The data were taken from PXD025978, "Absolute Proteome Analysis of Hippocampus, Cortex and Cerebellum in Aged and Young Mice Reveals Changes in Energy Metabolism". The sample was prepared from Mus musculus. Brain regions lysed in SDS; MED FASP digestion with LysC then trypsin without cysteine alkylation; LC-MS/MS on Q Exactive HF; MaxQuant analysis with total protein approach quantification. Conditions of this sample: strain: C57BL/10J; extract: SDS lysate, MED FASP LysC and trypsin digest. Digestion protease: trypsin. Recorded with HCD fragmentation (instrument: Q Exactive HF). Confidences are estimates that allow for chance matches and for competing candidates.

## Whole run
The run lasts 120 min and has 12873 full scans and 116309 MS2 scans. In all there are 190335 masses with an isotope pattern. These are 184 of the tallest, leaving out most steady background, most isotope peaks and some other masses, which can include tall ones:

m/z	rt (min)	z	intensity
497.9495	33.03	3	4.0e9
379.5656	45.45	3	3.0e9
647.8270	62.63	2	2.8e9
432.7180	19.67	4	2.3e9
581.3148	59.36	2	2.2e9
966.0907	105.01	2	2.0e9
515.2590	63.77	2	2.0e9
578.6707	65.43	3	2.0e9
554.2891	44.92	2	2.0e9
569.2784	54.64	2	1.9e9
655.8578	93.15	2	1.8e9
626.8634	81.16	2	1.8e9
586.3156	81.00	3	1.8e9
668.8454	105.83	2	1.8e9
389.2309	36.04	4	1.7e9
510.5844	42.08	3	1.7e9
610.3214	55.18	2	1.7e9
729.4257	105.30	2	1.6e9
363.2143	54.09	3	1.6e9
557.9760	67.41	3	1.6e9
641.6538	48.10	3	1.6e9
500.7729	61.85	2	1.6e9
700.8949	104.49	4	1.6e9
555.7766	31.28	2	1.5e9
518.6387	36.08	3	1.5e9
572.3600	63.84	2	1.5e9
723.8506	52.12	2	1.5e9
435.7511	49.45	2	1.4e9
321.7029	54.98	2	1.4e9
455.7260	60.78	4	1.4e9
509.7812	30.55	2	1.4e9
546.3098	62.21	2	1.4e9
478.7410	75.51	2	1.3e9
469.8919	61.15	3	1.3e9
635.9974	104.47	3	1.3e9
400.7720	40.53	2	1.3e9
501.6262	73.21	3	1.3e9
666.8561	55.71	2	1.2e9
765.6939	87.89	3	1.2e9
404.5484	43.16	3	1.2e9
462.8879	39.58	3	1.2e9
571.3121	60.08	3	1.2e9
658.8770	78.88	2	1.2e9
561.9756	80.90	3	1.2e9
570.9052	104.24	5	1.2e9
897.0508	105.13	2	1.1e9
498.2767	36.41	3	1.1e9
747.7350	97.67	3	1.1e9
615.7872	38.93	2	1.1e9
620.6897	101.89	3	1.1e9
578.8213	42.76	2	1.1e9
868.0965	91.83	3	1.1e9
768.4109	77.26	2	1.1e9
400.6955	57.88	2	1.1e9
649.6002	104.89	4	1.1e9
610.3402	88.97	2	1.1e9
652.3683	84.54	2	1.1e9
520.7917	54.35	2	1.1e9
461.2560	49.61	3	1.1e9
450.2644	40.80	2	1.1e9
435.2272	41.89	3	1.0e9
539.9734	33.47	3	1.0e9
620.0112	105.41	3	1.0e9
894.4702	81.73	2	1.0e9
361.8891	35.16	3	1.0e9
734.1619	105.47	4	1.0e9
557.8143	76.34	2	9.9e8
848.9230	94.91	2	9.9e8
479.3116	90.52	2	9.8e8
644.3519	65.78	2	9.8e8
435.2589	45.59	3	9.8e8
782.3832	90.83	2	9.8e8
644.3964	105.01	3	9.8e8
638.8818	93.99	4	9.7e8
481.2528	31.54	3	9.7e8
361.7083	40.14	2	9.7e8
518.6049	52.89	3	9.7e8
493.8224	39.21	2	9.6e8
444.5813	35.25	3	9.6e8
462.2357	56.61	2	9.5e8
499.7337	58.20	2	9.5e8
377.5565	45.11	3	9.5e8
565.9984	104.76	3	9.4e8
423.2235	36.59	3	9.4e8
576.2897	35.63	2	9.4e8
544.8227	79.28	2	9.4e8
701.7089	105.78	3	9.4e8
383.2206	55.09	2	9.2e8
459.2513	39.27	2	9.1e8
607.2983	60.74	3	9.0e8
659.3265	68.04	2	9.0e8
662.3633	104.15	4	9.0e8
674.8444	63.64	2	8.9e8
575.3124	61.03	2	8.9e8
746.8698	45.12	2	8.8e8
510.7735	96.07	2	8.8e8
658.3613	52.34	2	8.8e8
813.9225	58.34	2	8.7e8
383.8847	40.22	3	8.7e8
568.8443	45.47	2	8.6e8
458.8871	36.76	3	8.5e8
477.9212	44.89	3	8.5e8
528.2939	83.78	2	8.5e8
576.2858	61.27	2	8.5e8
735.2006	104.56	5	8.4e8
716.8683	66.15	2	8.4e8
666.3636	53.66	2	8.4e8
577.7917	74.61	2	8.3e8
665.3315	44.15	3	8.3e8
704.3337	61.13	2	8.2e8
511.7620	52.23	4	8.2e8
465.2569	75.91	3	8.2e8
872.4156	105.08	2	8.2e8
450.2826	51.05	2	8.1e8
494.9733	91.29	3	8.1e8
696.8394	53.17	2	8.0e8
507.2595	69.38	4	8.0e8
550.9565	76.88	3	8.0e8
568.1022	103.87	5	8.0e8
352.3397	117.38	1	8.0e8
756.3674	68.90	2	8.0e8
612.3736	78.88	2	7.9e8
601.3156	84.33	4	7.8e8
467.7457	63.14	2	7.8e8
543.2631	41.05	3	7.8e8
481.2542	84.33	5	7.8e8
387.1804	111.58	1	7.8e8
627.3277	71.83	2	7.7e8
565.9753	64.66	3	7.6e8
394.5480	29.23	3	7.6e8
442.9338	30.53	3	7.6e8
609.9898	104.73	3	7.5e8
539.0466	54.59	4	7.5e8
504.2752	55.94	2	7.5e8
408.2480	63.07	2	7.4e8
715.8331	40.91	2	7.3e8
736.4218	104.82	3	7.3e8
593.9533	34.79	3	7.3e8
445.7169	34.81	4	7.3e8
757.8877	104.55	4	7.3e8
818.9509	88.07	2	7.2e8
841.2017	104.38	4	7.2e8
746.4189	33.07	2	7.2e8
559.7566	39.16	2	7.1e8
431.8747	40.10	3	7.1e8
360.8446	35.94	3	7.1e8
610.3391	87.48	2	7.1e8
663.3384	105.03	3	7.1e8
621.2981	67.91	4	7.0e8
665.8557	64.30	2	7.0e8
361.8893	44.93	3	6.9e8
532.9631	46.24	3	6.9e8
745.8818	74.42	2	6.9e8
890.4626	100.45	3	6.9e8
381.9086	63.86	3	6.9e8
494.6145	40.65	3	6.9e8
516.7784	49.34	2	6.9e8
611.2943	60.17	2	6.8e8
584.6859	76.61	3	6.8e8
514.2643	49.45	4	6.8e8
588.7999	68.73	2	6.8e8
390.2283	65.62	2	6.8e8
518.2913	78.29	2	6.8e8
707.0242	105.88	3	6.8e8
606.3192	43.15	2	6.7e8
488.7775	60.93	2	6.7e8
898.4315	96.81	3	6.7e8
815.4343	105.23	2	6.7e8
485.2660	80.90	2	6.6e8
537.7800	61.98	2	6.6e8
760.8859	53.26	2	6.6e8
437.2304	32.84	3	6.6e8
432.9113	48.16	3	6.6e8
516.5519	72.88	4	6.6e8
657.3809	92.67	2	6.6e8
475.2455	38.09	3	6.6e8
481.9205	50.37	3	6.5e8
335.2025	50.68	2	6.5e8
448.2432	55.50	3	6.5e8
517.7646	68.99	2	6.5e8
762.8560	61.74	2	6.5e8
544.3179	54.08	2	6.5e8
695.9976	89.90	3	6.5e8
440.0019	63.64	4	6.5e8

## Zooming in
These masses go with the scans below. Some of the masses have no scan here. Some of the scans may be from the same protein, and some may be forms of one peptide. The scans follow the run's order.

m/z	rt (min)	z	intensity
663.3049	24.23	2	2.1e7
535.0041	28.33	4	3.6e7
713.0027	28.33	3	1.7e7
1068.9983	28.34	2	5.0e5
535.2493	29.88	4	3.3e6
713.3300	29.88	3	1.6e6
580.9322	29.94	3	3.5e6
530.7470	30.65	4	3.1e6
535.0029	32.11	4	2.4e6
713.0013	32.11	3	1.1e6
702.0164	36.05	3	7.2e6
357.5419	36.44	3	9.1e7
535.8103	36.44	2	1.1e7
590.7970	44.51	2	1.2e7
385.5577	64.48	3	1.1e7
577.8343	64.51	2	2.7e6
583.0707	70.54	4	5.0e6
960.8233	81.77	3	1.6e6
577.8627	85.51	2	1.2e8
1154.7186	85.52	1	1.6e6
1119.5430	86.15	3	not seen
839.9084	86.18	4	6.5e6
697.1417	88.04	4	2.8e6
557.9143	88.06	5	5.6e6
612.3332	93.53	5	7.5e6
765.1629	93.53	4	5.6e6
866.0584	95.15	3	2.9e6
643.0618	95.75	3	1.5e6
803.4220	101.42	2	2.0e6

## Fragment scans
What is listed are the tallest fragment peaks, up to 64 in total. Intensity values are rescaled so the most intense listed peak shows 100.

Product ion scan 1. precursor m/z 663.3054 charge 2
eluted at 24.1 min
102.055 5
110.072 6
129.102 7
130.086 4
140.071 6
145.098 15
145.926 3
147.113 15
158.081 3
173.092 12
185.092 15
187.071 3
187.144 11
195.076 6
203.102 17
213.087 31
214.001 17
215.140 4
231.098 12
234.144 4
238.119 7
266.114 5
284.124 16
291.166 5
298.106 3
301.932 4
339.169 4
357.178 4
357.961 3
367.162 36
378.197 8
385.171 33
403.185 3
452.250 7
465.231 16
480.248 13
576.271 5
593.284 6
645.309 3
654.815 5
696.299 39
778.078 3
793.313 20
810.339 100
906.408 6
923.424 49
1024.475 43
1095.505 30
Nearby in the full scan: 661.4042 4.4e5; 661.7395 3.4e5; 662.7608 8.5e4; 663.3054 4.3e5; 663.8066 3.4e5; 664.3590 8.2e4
Rank 1: ETATLNCQSSGSK (confident)
Matched peaks: a1 = 102.055, y1-H2O = 129.102, y1-NH3 = 130.086, int(TA-CO) = 145.098, y1 = 147.113, int(TA) = 173.092, int(TL-CO) = 187.144, a2 = 203.102, b2-H2O = 213.087, int(TL) = 215.140, b2 = 231.098, y2 = 234.144, b3-H2O = 284.124, y3 = 291.166, y4 = 378.197, b4-H2O = 385.171, b4 = 403.185, y5 = 465.231, y6-NH3 = 576.271, y6 = 593.284, y7 = 696.299, y8-NH3 = 793.313, y8 = 810.339, y9-NH3 = 906.408, y9 = 923.424, y10 = 1024.475, y11 = 1095.505

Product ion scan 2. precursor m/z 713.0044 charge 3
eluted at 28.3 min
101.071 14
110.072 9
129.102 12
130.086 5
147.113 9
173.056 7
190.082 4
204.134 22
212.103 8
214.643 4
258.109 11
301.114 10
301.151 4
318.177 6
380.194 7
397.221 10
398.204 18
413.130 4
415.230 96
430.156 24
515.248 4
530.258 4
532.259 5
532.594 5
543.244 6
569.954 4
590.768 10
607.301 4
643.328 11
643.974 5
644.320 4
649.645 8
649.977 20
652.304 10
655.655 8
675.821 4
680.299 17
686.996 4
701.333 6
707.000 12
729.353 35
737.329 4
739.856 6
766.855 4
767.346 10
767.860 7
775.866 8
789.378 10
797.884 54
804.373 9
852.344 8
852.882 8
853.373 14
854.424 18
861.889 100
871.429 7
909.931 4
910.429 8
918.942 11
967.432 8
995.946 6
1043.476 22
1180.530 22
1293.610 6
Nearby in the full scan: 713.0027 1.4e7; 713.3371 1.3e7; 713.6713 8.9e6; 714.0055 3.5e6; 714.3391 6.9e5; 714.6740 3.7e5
Rank 1: GDQELHGDQTRIQEDPNGK (confident)
Matched peaks: imm Q = 101.071, imm H = 110.072, y1-H2O = 129.102, y1-NH3 = 130.086, y1 = 147.113, b2 = 173.056, y2 = 204.134, int(PN) = 212.103, int(QE) = 258.109, b3 = 301.114, y3-NH3 = 301.151, y3 = 318.177, int(ELH) = 380.194, y4-H2O = 397.221, y4-NH3 = 398.204, b4-NH3 = 413.130, y4 = 415.230, b4 = 430.156, a5 = 515.248, y5 = 530.258, b5 = 543.244, y11(2+) = 643.328, a6 = 652.304, y17(3+) = 655.655, b12(2+) = 675.821, b6 = 680.299, prec-H2O(3+) = 707.000, y13(2+) = 729.353, b7 = 737.329, b13(2+) = 739.856, y14(2+) = 797.884, b14(2+) = 804.373, b8 = 852.344, b15-H2O(2+) = 852.882, b15-NH3(2+) = 853.373, y15(2+) = 854.424, b15(2+) = 861.889, y16-H2O(2+) = 909.931, y16-H2O(2+) M+1 = 910.429, y16(2+) = 918.942, b17(2+) = 967.432, b18(2+) = 995.946

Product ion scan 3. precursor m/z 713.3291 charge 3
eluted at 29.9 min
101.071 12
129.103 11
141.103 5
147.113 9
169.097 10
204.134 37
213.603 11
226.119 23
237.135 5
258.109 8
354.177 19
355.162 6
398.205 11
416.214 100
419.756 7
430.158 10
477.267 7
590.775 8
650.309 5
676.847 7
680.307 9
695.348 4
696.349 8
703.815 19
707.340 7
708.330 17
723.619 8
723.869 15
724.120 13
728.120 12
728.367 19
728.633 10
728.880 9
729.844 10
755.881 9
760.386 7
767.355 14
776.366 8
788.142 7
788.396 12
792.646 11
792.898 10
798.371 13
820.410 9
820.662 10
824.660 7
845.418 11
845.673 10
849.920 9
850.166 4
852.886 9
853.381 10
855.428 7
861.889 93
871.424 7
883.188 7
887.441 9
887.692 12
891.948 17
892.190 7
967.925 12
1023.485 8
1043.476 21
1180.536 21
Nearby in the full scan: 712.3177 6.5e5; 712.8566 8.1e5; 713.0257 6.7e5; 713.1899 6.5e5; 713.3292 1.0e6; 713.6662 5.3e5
Compared with scan 2, this peptide measures about 0.97 Da heavier. Shared peaks include that scan's b4, b6, b15(2+), y1 and y2. Moved by the same mass, divided by the ion's charge: scan 2's b17(2+) to 967.925, y4 to 416.214, y13(2+) to 729.844, y14(2+) to 798.371.
Rank 1: GDQELHGDQTRIQEDPN(deam)GK (fairly confident)
Matched peaks: imm Q = 101.071, y1-H2O = 129.103, y1 = 147.113, y2 = 204.134, y4-H2O = 398.205, y4 = 416.214, b4 = 430.158, b6 = 680.307, y13(2+) = 729.844, y14(2+) = 798.371, b15-H2O(2+) = 852.886, b15-NH3(2+) = 853.381, b15(2+) = 861.889, b17(2+) = 967.925

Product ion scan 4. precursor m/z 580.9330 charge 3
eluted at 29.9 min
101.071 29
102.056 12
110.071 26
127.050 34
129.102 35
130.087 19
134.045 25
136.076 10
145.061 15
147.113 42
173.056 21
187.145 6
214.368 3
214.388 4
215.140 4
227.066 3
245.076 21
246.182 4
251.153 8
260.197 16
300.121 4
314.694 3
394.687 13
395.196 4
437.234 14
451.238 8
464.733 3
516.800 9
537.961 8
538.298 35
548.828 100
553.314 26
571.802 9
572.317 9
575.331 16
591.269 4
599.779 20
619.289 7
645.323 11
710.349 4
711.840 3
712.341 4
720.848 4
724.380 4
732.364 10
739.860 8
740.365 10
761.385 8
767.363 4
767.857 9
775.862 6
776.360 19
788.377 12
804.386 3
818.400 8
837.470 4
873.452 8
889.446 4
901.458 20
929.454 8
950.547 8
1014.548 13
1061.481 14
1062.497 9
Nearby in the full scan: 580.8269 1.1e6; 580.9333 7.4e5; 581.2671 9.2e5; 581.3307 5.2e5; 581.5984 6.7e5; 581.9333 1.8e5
Against scan 2, this peptide measures about 396.21 Da lighter. Shared peaks include scan 2's b2, b13(2+) and b14(2+). Shifted by that mass, divided by the ion's charge: scan 2's y5 to 134.045 (y1 here), y14(2+) to 599.779 (y10(2+) here), y16(2+) to 720.848 (y12(2+) here).
Rank 1: GDQELHGDQTRIQED (confident)
Matched peaks: imm Q = 101.071, imm E = 102.056, imm H = 110.071, y1 = 134.045, a2 = 145.061, b2 = 173.056, y2-H2O = 245.076, y10-NH3(2+) = 591.269, y10(2+) = 599.779, b11(2+) = 619.289, y12-H2O(2+) = 711.840, y12-NH3(2+) = 712.341, y12(2+) = 720.848, b13(2+) = 739.860, b13(2+) M+1 = 740.365, y6 = 761.385, y13-H2O(2+) = 775.862, y13-NH3(2+) = 776.360, b14(2+) = 804.386, y7 = 889.446, y9 = 1061.481

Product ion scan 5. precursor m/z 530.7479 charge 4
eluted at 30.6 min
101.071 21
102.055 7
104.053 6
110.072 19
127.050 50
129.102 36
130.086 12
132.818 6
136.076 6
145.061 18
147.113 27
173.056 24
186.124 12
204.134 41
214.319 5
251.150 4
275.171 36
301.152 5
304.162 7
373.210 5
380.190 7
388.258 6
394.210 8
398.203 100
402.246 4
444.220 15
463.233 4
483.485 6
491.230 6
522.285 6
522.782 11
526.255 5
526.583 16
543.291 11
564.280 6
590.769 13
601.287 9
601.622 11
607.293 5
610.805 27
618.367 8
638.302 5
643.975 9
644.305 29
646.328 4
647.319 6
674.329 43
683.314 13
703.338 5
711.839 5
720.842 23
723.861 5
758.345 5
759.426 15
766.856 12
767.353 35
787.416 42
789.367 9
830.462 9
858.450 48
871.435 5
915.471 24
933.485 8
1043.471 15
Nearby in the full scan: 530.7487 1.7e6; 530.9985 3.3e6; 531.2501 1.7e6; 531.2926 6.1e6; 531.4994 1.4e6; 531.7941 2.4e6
Compared with scan 2, this peptide measures about 17.03 Da lighter. Recurring here: that scan's b2, y1 and y2. Moved by the same mass, divided by the ion's charge: scan 2's y3 to 301.152, y4 to 398.203, y13(2+) to 720.842, y14(2+) to 789.367.
Rank 1: GDQELHGDQTRIQEDPN(-nh3)GK (leaning)
Matched peaks: imm Q = 101.071, imm E = 102.055, imm H = 110.072, y1-H2O = 129.102, y1-NH3 = 130.086, a2 = 145.061, y1 = 147.113, b2 = 173.056, y2-H2O = 186.124, y2 = 204.134, y3 = 301.152, y4 = 398.203, y14(3+) = 526.583, y15(3+) = 564.280, y16(3+) = 607.293, y13-H2O(2+) = 711.839, y13(2+) = 720.842, y14(2+) = 789.367

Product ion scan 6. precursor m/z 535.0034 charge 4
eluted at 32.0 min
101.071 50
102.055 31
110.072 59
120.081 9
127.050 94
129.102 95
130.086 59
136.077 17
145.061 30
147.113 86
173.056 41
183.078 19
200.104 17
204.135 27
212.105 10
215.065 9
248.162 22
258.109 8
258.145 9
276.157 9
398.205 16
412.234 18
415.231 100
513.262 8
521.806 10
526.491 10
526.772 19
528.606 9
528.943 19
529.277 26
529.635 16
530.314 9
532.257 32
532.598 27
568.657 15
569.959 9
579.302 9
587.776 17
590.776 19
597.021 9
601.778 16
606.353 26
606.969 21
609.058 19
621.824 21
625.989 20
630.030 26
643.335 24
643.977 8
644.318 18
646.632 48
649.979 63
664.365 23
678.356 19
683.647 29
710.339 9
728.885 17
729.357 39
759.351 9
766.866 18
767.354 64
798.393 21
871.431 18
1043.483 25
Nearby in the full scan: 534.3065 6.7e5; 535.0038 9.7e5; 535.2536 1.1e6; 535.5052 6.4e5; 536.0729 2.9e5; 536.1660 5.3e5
Same neutral mass as scan 2, at another charge, but 4 min later. Shared peaks include that scan's b2, y1, y2, y4, y11(2+) and y13(2+).
Rank 1: GDQELHGDQTRIQEDPNGK (confident)
Matched peaks: imm Q = 101.071, imm E = 102.055, imm H = 110.072, y1-H2O = 129.102, y1-NH3 = 130.086, a2 = 145.061, y1 = 147.113, b2 = 173.056, y2 = 204.135, y4-NH3 = 398.205, y4 = 415.231, y14(3+) = 532.257, y15(3+) = 569.959, y10(2+) = 579.302, y11(2+) = 643.335, y13(2+) = 729.357

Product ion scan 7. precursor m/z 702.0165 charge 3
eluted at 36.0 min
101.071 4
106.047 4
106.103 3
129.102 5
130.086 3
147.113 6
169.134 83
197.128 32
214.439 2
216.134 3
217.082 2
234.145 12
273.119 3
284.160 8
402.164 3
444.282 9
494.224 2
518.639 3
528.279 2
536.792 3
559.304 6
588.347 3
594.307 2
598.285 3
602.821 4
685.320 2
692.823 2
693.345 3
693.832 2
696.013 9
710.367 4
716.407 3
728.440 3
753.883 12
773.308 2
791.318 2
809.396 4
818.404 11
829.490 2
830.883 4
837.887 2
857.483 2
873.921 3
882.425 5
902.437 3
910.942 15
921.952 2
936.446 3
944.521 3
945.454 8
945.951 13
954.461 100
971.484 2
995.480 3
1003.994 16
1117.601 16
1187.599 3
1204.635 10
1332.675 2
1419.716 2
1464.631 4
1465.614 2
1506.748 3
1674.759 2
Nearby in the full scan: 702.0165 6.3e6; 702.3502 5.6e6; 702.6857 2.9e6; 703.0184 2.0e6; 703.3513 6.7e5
Rank 1: PVSGQESSQSPYERQPLSK (confident)
Matched peaks: imm Q = 101.071, y1-H2O = 129.102, y1-NH3 = 130.086, y1 = 147.113, a2 = 169.134, b2 = 197.128, y2-H2O = 216.134, int(ES) = 217.082, y2 = 234.145, int(SGQ) = 273.119, b3 = 284.160, int(SGQE) = 402.164, y4 = 444.282, y9(2+) = 559.304, y10-NH3(2+) = 594.307, b6 = 598.285, y10(2+) = 602.821, b7 = 685.320, prec-H2O(3+) = 696.013, y12(2+) = 710.367, y6 = 728.440, y13(2+) = 753.883, y14-H2O(2+) = 809.396, y14(2+) = 818.404, b15(2+) = 830.883, y7 = 857.483, y15-NH3(2+) = 873.921, y15(2+) = 882.425, y16-NH3(2+) = 902.437, y16(2+) = 910.942, y17-H2O(2+) = 945.454, y17-NH3(2+) = 945.951, y17(2+) = 954.461, y18-NH3(2+) = 995.480, y18(2+) = 1003.994, y9 = 1117.601, y10-NH3 = 1187.599, y10 = 1204.635, y12 = 1419.716, y13 = 1506.748

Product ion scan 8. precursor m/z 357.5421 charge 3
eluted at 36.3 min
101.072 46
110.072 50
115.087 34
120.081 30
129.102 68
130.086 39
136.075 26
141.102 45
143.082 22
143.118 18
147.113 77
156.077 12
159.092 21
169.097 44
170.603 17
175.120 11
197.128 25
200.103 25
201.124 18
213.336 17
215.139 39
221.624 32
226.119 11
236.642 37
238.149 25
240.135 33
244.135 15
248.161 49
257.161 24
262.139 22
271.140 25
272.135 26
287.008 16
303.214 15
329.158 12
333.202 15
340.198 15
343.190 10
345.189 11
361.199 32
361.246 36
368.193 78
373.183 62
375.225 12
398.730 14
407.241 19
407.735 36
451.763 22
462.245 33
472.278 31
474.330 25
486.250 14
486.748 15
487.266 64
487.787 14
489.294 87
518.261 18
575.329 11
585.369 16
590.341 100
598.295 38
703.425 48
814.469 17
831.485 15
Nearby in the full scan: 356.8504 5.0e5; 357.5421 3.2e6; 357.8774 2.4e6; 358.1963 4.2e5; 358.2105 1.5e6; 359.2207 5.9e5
Rank 1: PAAQLTWRK (confident)
Matched peaks: imm Q = 101.072, y1-H2O = 129.102, y1-NH3 = 130.086, a2 = 141.102, y1 = 147.113, imm W = 159.092, b2 = 169.097, b3 = 240.135, int(AAQ) = 271.140, y2 = 303.214, a4 = 340.198, b4 = 368.193, y6-H2O(2+) = 407.241, y6-NH3(2+) = 407.735, y7(2+) = 451.763, y3 = 489.294, y4 = 590.341, y5 = 703.425, y6 = 831.485

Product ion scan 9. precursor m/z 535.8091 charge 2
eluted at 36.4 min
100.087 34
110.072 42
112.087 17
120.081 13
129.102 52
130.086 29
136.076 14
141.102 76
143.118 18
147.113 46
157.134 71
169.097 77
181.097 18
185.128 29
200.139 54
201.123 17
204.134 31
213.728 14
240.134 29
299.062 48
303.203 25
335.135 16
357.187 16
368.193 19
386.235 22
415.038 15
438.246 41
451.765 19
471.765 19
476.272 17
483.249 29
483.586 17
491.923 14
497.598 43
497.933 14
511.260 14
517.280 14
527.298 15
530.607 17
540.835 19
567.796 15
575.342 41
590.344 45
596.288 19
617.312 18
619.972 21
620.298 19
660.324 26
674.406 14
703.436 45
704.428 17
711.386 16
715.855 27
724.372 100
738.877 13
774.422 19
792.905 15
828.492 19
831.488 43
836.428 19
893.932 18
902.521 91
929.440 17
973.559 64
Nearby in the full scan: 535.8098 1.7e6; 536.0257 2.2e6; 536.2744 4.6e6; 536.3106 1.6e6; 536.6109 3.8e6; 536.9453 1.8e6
Same neutral mass as scan 8, at another charge and at about the same time. Recurring here: that scan's b2, b3, b4, y1, y4, y6 and y7(2+).
Rank 1: PAAQLTWRK (confident)
Matched peaks: imm R-NH3 = 112.087, y1-H2O = 129.102, y1-NH3 = 130.086, a2 = 141.102, y1 = 147.113, b2 = 169.097, b3 = 240.134, b4 = 368.193, y7(2+) = 451.765, prec-NH3(2+) = 527.298, y4 = 590.344, y6 = 831.488, y7 = 902.521, y8 = 973.559

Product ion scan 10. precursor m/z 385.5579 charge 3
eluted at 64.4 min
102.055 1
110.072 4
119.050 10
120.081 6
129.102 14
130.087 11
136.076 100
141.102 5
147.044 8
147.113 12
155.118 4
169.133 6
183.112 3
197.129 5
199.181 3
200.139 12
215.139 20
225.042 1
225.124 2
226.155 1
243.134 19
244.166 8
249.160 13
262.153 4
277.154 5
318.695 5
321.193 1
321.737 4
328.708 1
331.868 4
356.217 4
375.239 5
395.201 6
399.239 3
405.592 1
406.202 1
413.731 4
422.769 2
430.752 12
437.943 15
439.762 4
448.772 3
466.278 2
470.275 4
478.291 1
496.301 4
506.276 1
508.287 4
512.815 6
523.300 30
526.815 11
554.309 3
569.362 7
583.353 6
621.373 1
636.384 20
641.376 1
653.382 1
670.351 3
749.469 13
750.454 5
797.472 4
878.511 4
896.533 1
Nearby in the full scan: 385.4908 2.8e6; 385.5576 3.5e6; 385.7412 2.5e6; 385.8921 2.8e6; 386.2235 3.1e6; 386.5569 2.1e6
Rank 1: YLELLGYRK (confident)
Matched peaks: imm E = 102.055, y1-H2O = 129.102, y1-NH3 = 130.087, imm Y = 136.076, y1 = 147.113, int(LE-CO) = 215.139, int(LE-H2O) = 225.124, int(LE) = 243.134, a2 = 249.160, y4(2+) = 262.153, b2 = 277.154, y5(2+) = 318.695, int(LEL) = 356.217, y6(2+) = 375.239, b3 = 406.202, y7-H2O(2+) = 430.752, y7(2+) = 439.762, y3 = 466.278, y8(2+) = 496.301, y4-NH3 = 506.276, y4 = 523.300, y5 = 636.384, y6 = 749.469, y7 = 878.511

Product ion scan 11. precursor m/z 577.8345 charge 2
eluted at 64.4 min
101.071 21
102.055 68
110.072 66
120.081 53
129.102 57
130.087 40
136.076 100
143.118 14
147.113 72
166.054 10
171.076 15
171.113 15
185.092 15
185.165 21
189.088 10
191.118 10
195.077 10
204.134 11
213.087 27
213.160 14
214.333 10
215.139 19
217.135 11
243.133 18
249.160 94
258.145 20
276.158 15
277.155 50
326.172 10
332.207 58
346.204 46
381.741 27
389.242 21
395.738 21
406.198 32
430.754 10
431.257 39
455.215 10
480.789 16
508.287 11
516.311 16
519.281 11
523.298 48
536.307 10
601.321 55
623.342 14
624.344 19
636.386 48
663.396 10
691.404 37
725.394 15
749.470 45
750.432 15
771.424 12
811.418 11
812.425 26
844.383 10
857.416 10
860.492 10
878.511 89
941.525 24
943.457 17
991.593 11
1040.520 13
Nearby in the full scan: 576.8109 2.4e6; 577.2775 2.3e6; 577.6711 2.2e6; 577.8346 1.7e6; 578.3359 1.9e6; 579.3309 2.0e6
The same neutral mass as scan 10, in a different charge state and at about the same time. The peaks in common include that scan's b2, b3, y1, y4, y5, y6 and y7.
Rank 1: YLELLGYRK (confident)
Matched peaks: imm E = 102.055, y1-H2O = 129.102, y1-NH3 = 130.087, imm Y = 136.076, y1 = 147.113, a2 = 249.160, b2 = 277.155, b3 = 406.198, y7-H2O(2+) = 430.754, b4 = 519.281, y4 = 523.298, y5 = 636.386, y6 = 749.470, y7-H2O = 860.492, y7 = 878.511, y8 = 991.593
Further peaks fit a co-eluting peptide: LGRLNHVAVAVPDLEK (3+, m/z 577.67): b2 = 171.113, y2 = 276.158, y3 = 389.242, y5 = 601.321, b6 = 691.404, y7 = 771.424, y9 = 941.525

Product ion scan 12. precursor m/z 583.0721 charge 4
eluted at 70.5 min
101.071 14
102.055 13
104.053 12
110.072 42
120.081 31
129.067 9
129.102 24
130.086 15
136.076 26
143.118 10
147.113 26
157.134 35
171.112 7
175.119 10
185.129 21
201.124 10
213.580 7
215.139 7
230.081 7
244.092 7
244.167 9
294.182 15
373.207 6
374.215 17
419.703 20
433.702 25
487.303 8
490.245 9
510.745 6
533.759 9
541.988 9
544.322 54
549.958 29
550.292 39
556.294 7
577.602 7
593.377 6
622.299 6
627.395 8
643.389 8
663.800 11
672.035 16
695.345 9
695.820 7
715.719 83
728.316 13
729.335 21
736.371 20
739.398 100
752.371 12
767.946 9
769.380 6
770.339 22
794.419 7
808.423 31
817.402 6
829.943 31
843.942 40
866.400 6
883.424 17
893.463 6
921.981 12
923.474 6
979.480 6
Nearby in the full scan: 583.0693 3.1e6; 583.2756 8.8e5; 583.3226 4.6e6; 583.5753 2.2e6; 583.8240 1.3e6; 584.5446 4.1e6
Rank 1: IAMGAFDRTRPTVAAGAVGLAQR (fairly confident)
Matched peaks: imm Q = 101.071, imm M = 104.053, imm F = 120.081, int(GA) = 129.067, int(VA-CO) = 143.118, a2 = 157.134, int(VA) = 171.112, y1 = 175.119, b2 = 185.129, int(TV) = 201.124, y3 = 374.215, y4 = 487.303, int(AFDR) = 490.245, y16(3+) = 541.988, y5 = 544.322, y6 = 643.389, y20(3+) = 672.035, y21(3+) = 715.719, y22(3+) = 739.398, b16(2+) = 808.423, b17(2+) = 843.942, b18(2+) = 893.463, b19(2+) = 921.981

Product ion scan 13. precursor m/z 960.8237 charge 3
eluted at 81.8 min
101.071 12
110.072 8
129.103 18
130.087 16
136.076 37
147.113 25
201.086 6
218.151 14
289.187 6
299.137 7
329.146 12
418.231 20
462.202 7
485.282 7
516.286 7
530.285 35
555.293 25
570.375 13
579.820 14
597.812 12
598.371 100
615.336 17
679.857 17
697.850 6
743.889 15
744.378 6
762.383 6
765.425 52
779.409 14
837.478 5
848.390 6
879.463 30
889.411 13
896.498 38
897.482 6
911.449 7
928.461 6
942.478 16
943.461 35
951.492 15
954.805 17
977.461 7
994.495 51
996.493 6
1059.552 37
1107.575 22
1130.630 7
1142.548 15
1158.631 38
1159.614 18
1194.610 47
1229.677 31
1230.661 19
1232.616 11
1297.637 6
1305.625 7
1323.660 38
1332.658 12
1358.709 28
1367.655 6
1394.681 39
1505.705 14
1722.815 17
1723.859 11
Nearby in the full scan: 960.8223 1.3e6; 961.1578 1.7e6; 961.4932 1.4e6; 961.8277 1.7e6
Rank 1: GRTGLIPSNYVAEQAESIDNPLHEAAK (confident)
Matched peaks: imm Q = 101.071, imm H = 110.072, y1-H2O = 129.103, y1-NH3 = 130.087, imm Y = 136.076, y1 = 147.113, int(AE) = 201.086, y2 = 218.151, y3 = 289.187, int(PSN) = 299.137, int(AEQ) = 329.146, y4 = 418.231, int(PSNY) = 462.202, b5 = 485.282, b10(2+) = 530.285, y5 = 555.293, a6 = 570.375, b11(2+) = 579.820, y11(2+) = 597.812, b6 = 598.371, b12(2+) = 615.336, b13(2+) = 679.857, y13(2+) = 697.850, b14(2+) = 743.889, y7 = 765.425, b15(2+) = 779.409, y8 = 879.463, b9 = 896.498, y17(2+) = 911.449, prec-H2O(3+) = 954.805, y9-NH3 = 977.461, y9 = 994.495, b10 = 1059.552, y10 = 1107.575, a11 = 1130.630, b11 = 1158.631, y11 = 1194.610, b12 = 1229.677, y12-H2O = 1305.625, y12 = 1323.660, b13 = 1358.709, b26(2+) = 1367.655, y13 = 1394.681, y14-NH3 = 1505.705, y16 = 1722.815

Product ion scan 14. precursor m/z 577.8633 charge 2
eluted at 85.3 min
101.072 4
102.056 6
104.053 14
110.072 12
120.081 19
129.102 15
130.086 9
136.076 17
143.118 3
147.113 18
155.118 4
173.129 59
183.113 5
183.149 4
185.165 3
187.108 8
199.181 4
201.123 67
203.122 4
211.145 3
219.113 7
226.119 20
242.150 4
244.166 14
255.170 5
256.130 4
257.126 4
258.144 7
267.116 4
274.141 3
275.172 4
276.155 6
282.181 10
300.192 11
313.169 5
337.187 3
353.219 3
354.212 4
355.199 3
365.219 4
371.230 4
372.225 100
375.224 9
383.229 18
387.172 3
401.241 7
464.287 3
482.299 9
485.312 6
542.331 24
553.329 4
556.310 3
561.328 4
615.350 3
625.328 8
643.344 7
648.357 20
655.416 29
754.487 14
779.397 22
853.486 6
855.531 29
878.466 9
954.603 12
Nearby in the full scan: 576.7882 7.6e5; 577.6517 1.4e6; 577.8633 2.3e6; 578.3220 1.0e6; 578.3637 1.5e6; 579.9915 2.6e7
Rank 1: SLVTVLGIPQK (confident)
Matched peaks: imm Q = 101.072, y1-H2O = 129.102, y1-NH3 = 130.086, y1 = 147.113, a2 = 173.129, b2-H2O = 183.113, int(IP-CO) = 183.149, b2 = 201.123, int(IP) = 211.145, int(PQ) = 226.119, y2-NH3 = 258.144, y2 = 275.172, b3-H2O = 282.181, b3 = 300.192, y3-H2O = 354.212, y3-NH3 = 355.199, int(TVLG) = 371.230, y3 = 372.225, b4-H2O = 383.229, b4 = 401.241, b5-H2O = 482.299, y4 = 485.312, y5 = 542.331, y6 = 655.416, y7 = 754.487, y8 = 855.531, y9 = 954.603

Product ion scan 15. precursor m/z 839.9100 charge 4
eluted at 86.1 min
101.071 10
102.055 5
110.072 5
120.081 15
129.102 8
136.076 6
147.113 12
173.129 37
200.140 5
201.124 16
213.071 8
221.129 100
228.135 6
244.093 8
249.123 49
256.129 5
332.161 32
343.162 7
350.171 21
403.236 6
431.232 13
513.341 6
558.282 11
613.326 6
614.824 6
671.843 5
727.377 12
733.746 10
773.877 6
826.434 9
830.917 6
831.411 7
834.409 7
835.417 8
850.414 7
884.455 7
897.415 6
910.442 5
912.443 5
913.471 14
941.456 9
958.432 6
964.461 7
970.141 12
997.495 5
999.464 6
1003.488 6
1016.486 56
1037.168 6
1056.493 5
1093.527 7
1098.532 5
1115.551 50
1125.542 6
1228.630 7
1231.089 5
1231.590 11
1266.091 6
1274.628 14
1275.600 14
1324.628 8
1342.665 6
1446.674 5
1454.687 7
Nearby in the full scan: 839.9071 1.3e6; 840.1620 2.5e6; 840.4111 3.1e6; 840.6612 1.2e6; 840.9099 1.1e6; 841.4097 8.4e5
Rank 1: TFTVSSSVSFQVTREDDGANIVCSVNHESLK (confident)
Matched peaks: imm Q = 101.071, imm E = 102.055, imm H = 110.072, imm F = 120.081, y1-H2O = 129.102, y1 = 147.113, int(TV-CO) = 173.129, int(QV-CO) = 200.140, int(TV) = 201.124, a2 = 221.129, int(QV) = 228.135, int(DGA) = 244.093, b2 = 249.123, b3-H2O = 332.161, b3 = 350.171, b4-H2O = 431.232, y10(2+) = 558.282, y5 = 613.326, y11(2+) = 614.824, y12(2+) = 671.843, y6 = 727.377, y7 = 826.434, prec-H2O(4+) = 835.417, y8 = 913.471, y27(3+) = 970.141, y9-NH3 = 999.464, y9 = 1016.486, b20-NH3(2+) = 1056.493, y20(2+) = 1093.527, y10-NH3 = 1098.532, y10 = 1115.551, y11 = 1228.630, y22(2+) = 1231.089, y22(2+) M+1 = 1231.590, b24(2+) = 1266.091, y23(2+) = 1274.628, y12 = 1342.665, y27(2+) = 1454.687

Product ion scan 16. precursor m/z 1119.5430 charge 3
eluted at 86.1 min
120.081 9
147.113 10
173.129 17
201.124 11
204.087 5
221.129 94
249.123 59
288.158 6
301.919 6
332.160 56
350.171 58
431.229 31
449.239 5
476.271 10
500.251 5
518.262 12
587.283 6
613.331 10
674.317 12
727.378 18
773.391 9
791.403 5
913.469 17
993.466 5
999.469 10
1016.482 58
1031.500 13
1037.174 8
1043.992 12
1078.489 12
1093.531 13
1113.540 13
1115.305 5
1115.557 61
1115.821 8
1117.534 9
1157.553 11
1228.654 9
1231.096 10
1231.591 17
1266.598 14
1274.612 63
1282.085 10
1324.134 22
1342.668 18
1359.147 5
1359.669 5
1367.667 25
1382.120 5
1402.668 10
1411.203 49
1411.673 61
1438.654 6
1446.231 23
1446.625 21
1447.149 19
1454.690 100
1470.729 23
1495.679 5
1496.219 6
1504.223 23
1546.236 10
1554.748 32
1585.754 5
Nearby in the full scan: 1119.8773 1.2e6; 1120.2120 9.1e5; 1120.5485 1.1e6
The same neutral mass as scan 15, in a different charge state and at about the same time. Shared peaks include scan 15's y9, y10, y11, y12, y20(2+), y22(2+), y23(2+) and y27(2+).
Rank 1: TFTVSSSVSFQVTREDDGANIVCSVNHESLK (confident)
Matched peaks: imm F = 120.081, y1 = 147.113, int(TV-CO) = 173.129, int(TV) = 201.124, a2 = 221.129, b2 = 249.123, int(TVS) = 288.158, b3-H2O = 332.160, b3 = 350.171, b4-H2O = 431.229, b4 = 449.239, y4 = 476.271, b5-H2O = 518.262, y5 = 613.331, y6 = 727.378, b8-H2O = 791.403, y8 = 913.469, y18(2+) = 993.466, y9-NH3 = 999.469, y9 = 1016.482, y19(2+) = 1043.992, y20(2+) = 1093.531, prec-H2O(3+) = 1113.540, y10 = 1115.557, y21(2+) = 1157.553, y11 = 1228.654, y22(2+) = 1231.096, y22(2+) M+1 = 1231.591, y23(2+) = 1274.612, y24(2+) = 1324.134, y12 = 1342.668, y25-NH3(2+) = 1359.147, y25(2+) = 1367.667, y26-NH3(2+) = 1402.668, y27(2+) = 1454.690, y14 = 1470.729, y28(2+) = 1504.223, y29-NH3(2+) = 1546.236, y29(2+) = 1554.748, y15 = 1585.754

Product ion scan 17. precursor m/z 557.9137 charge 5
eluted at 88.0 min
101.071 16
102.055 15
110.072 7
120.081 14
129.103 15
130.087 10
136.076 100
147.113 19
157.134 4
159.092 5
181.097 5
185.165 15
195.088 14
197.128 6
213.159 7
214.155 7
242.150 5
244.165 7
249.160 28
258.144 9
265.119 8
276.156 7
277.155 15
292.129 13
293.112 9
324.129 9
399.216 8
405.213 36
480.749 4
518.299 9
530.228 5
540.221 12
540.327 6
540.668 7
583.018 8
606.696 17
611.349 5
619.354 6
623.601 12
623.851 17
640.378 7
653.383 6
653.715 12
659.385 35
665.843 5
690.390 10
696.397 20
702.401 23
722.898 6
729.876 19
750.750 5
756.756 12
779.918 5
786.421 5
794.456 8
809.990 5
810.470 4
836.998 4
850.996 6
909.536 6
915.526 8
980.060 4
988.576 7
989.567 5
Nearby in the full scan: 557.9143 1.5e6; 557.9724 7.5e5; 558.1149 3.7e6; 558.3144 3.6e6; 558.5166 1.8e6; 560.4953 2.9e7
Rank 1: IYQIYEGTAQIQRLIIAREHIEK (confident)
Matched peaks: imm Q = 101.071, imm E = 102.055, imm H = 110.072, y1-H2O = 129.103, y1-NH3 = 130.087, imm Y = 136.076, y1 = 147.113, int(QI-CO) = 214.155, int(QI) = 242.150, a2 = 249.160, y2-H2O = 258.144, int(YE-CO) = 265.119, y2 = 276.156, b2 = 277.155, int(YQ) = 292.129, int(YE) = 293.112, b3 = 405.213, b4 = 518.299, y13(3+) = 540.327, y14(3+) = 583.018, y15(3+) = 606.696, y16(3+) = 640.378, y17(3+) = 659.385, y18(3+) = 702.401, y19(3+) = 756.756, y20(3+) = 794.456, y13(2+) = 809.990, y15(2+) = 909.536, y17-NH3(2+) = 980.060, y17(2+) = 988.576

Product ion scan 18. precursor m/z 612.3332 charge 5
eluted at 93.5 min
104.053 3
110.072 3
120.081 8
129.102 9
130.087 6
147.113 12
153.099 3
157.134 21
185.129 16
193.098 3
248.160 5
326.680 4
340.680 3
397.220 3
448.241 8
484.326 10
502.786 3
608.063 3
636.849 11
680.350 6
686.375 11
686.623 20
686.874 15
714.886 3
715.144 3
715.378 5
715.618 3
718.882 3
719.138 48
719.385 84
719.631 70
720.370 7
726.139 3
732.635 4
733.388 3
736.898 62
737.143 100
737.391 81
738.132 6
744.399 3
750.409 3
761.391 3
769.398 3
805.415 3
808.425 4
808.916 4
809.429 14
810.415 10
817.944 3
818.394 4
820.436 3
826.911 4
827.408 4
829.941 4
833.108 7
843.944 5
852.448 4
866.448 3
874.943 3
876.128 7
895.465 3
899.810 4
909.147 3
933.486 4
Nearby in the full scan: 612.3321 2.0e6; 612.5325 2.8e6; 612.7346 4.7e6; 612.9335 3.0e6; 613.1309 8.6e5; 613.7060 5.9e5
Relative to scan 12, the neutral mass is about 728.37 Da heavier. Shared peaks include that scan's b2, b16(2+) and b17(2+).
Rank 1: IAMGAFDRTRPTVAAGAVGLAQRALDEATK (fairly confident)
Matched peaks: imm M = 104.053, imm F = 120.081, y1-H2O = 129.102, y1-NH3 = 130.087, y1 = 147.113, a2 = 157.134, b2 = 185.129, y2 = 248.160, y4 = 448.241, y12(2+) = 636.849, y13(2+) = 686.375, y13(2+) M+1 = 686.874, b14(2+) = 744.399, y15(2+) = 750.409, b16(2+) = 808.425, b17(2+) = 843.944

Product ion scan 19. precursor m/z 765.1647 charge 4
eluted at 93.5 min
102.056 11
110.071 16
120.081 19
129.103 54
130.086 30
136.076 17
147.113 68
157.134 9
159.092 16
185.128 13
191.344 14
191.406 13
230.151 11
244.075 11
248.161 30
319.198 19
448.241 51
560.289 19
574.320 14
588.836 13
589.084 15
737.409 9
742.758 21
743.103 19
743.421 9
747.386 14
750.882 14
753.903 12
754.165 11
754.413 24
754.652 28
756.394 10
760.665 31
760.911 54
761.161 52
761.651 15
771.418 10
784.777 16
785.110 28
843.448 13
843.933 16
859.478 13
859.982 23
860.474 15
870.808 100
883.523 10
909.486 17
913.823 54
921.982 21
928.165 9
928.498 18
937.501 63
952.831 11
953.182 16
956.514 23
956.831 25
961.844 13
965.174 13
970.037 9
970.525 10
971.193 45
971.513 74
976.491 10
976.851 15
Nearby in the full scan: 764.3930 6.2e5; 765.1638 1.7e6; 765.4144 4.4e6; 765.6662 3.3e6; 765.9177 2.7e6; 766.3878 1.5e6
Same neutral mass as scan 18, in a different charge state and at about the same time. Recurring here: scan 18's b2, b17(2+), y1, y2 and y4.
Rank 1: IAMGAFDRTRPTVAAGAVGLAQRALDEATK (fairly confident)
Matched peaks: imm E = 102.056, imm F = 120.081, y1-H2O = 129.103, y1-NH3 = 130.086, y1 = 147.113, a2 = 157.134, b2 = 185.128, y2-H2O = 230.151, y2 = 248.161, y3 = 319.198, y4 = 448.241, b10(2+) = 560.289, y7 = 747.386, prec-H2O(4+) = 760.665, prec-NH3(4+) = 760.911, prec-NH3(4+) M+1 = 761.161, y23(3+) = 784.777, y23(3+) M+1 = 785.110, b17(2+) = 843.933, b26(3+) = 870.808, b27(3+) = 913.823, b19(2+) = 921.982, b28(3+) = 937.501, y20(2+) = 970.037, b29(3+) = 971.193

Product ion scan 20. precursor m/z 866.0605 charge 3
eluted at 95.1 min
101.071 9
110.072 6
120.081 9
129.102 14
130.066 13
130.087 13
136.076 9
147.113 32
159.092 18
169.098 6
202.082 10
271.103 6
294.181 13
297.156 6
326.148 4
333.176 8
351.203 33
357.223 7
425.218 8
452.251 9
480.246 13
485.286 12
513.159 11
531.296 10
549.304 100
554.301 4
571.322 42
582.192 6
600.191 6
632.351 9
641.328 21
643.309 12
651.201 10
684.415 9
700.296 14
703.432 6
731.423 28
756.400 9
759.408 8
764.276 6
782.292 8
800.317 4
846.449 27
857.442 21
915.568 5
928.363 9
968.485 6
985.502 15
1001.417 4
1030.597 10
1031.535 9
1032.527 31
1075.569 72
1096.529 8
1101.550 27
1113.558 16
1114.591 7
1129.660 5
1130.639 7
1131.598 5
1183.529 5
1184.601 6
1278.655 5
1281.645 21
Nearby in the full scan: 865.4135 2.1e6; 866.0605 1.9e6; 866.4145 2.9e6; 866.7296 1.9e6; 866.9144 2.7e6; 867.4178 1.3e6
Rank 1: DH(ox)EDSSLQWSNPAQQTLYFGEK (leaning)
Matched peaks: imm Q = 101.071, imm H = 110.072, imm F = 120.081, y1-H2O = 129.102, y2-NH3(2+) = 130.066, y1-NH3 = 130.087, imm Y = 136.076, y1 = 147.113, imm W = 159.092, int(PAQ) = 297.156, y3 = 333.176, int(PAQQ) = 425.218, y4 = 480.246, b4 = 513.159, b5 = 600.191, y11(2+) = 641.328, y5 = 643.309, y6 = 756.400, b7-H2O = 782.292, y7 = 857.442, b8 = 928.363, y8 = 985.502, y9-NH3 = 1096.529, y9 = 1113.558, y10 = 1184.601, y11 = 1281.645

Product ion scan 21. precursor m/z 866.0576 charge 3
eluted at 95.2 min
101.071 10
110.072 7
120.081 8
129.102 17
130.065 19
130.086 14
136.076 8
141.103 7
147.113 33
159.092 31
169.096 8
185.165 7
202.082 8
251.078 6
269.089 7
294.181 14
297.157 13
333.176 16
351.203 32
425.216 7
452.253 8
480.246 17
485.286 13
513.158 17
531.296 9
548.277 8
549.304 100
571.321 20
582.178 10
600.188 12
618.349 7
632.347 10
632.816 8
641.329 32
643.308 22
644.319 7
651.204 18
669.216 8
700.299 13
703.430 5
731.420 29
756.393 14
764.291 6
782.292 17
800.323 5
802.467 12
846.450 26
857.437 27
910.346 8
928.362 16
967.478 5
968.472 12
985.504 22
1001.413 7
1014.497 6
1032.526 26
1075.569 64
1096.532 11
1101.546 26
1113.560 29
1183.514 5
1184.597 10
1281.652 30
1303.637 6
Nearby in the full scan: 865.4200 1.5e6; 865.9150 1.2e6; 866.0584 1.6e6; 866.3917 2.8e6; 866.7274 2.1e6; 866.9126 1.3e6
Rank 1: DH(ox)EDSSLQWSNPAQQTLYFGEK (leaning)
Matched peaks: imm Q = 101.071, imm H = 110.072, imm F = 120.081, y1-H2O = 129.102, y1-NH3 = 130.086, imm Y = 136.076, int(PA-CO) = 141.103, y1 = 147.113, imm W = 159.092, int(PA) = 169.096, int(SN) = 202.082, b2-H2O = 251.078, b2 = 269.089, int(PAQ) = 297.157, y3 = 333.176, int(PAQQ) = 425.216, y4 = 480.246, b4 = 513.158, y9-H2O(2+) = 548.277, b5-H2O = 582.178, b5 = 600.188, y11-NH3(2+) = 632.816, y11(2+) = 641.329, y5 = 643.308, b6-H2O = 669.216, y6 = 756.393, b7-H2O = 782.292, y7 = 857.437, b8-H2O = 910.346, b8 = 928.362, y8-H2O = 967.478, y8-NH3 = 968.472, y8 = 985.504, y9-NH3 = 1096.532, y9 = 1113.560, y10 = 1184.597, y11 = 1281.652

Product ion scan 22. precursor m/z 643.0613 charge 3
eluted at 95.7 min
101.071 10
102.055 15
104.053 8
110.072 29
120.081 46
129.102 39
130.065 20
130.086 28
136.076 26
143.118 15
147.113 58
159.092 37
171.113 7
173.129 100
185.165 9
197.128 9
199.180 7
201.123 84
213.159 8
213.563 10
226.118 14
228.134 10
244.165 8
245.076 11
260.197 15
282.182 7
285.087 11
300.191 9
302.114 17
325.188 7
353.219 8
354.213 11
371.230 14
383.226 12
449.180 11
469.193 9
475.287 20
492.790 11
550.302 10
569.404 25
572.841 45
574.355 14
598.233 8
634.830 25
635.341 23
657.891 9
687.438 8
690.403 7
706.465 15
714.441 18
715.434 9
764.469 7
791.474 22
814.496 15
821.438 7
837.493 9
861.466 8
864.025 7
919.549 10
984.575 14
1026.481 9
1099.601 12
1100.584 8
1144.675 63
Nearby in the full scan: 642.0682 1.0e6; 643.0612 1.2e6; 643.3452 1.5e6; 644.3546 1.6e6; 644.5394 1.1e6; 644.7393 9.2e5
Compared with scan 14, this peptide measures about 772.45 Da heavier. The peaks in common include scan 14's b2, b3 and y1. Shifted by that mass: scan 14's y3 to 1144.675 (y10 here).
Rank 1: SLVTVLGIPQKPIITGYK (fairly confident)
Matched peaks: imm Q = 101.071, y1-H2O = 129.102, y1-NH3 = 130.086, imm Y = 136.076, int(LG-CO) = 143.118, y1 = 147.113, int(LG) = 171.113, a2 = 173.129, int(LV-CO) = 185.165, b2 = 201.123, int(LV) = 213.159, int(PQ) = 226.118, b3-H2O = 282.182, b3 = 300.191, int(PQK) = 354.213, int(TVLG) = 371.230, b4-H2O = 383.226, y10(2+) = 572.841, y12(2+) = 657.891, y13(2+) = 714.441, y7 = 791.474, y15(2+) = 814.496, y16(2+) = 864.025, y8 = 919.549, y10 = 1144.675
Further peaks fit a co-eluting peptide: WDFMHPIVLK (2+, m/z 643.34): y2 = 260.197, b2 = 302.114, b3 = 449.180, y5 = 569.404, y6 = 706.465, y8 = 984.575, b8 = 1026.481, y9 = 1099.601

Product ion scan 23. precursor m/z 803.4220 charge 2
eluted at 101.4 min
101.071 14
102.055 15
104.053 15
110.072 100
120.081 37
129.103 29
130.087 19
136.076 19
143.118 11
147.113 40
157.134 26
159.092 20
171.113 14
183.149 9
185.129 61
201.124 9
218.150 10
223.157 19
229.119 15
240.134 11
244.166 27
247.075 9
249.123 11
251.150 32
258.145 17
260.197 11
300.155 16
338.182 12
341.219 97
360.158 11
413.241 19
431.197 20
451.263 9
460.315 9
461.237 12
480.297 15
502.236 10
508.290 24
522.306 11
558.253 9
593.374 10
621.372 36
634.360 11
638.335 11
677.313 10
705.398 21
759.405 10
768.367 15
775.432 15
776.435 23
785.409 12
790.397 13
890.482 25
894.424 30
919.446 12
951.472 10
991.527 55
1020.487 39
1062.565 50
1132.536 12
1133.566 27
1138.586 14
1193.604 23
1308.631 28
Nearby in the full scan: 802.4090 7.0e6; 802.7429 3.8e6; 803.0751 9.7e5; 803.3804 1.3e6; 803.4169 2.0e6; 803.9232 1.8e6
Rank 1: LALDMATNAACASLLK (confident)
Matched peaks: imm M = 104.053, y1-H2O = 129.103, y1-NH3 = 130.087, y1 = 147.113, a2 = 157.134, b2 = 185.129, y2 = 260.197, int(ALD) = 300.155, int(LDM) = 360.158, b4 = 413.241, int(ALDM) = 431.197, y4 = 460.315, y6 = 634.360, y7 = 705.398, y8-NH3 = 759.405, y8 = 776.435, y9 = 890.482, y10 = 991.527, y11 = 1062.565, y12 = 1193.604, y13 = 1308.631

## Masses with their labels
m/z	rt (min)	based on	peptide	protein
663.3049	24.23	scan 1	ETATLNCQSSGSK	Cadm3
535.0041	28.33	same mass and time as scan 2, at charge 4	GDQELHGDQTRIQEDPNGK	Cadm3
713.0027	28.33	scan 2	GDQELHGDQTRIQEDPNGK	Cadm3
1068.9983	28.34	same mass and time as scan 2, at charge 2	GDQELHGDQTRIQEDPNGK	Cadm3
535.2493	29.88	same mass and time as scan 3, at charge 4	GDQELHGDQTRIQEDPN(deam)GK	Cadm3
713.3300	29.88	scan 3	GDQELHGDQTRIQEDPN(deam)GK	Cadm3
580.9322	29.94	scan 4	GDQELHGDQTRIQED	Cadm3
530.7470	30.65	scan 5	GDQELHGDQTRIQEDPN(-nh3)GK (uncertain)	Cadm3, if the peptide is right
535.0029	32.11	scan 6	GDQELHGDQTRIQEDPNGK	Cadm3
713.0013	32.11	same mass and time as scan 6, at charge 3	GDQELHGDQTRIQEDPNGK	Cadm3
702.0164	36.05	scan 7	PVSGQESSQSPYERQPLSK	Sec31a
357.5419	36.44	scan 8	PAAQLTWRK	Cadm3
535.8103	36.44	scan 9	PAAQLTWRK	Cadm3
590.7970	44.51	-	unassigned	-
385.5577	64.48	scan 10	YLELLGYRK	Sec31a
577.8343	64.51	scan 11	YLELLGYRK	Sec31a
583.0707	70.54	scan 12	IAMGAFDRTRPTVAAGAVGLAQR	Acadm
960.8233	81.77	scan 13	GRTGLIPSNYVAEQAESIDNPLHEAAK	Ostf1
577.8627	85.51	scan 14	SLVTVLGIPQK	Cadm3
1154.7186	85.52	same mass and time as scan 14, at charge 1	SLVTVLGIPQK	Cadm3
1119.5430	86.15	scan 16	TFTVSSSVSFQVTREDDGANIVCSVNHESLK	Cadm3
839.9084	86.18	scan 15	TFTVSSSVSFQVTREDDGANIVCSVNHESLK	Cadm3
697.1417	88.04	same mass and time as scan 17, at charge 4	IYQIYEGTAQIQRLIIAREHIEK	Acadm
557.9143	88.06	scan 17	IYQIYEGTAQIQRLIIAREHIEK	Acadm
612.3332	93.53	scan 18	IAMGAFDRTRPTVAAGAVGLAQRALDEATK	Acadm
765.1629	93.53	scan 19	IAMGAFDRTRPTVAAGAVGLAQRALDEATK	Acadm
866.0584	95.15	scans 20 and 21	DH(ox)EDSSLQWSNPAQQTLYFGEK (uncertain)	Cadm3, if the peptide is right
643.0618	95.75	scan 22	SLVTVLGIPQKPIITGYK	Cadm3
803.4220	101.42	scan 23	LALDMATNAACASLLK	Ostf1

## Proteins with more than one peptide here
- Scans 1, 2, 3, 4, 6, 8, 9, 14, 15, 16 and 22: 7 peptides of Cell adhesion molecule 3 (Cadm3, Q99N28). These scans cover residues 120-137 and 144-215 of its 396 residues. Scans 5, 20 and 21 may belong here too.
- Scans 7, 10 and 11: 2 peptides of Protein transport protein Sec31A (Sec31a, Q3UPL0). These scans cover residues 488-496 and 792-810 of its 1230 residues.
- Scans 12, 17, 18 and 19: 3 peptides of Medium-chain specific acyl-CoA dehydrogenase, mitochondrial (Acadm, P45952). These scans cover residues 272-301 and 396-418 of its 421 residues.
- Scans 13 and 23: 2 peptides of Osteoclast-stimulating factor 1 (Ostf1, Q62422). These scans cover residues 56-82 and 175-190 of its 215 residues.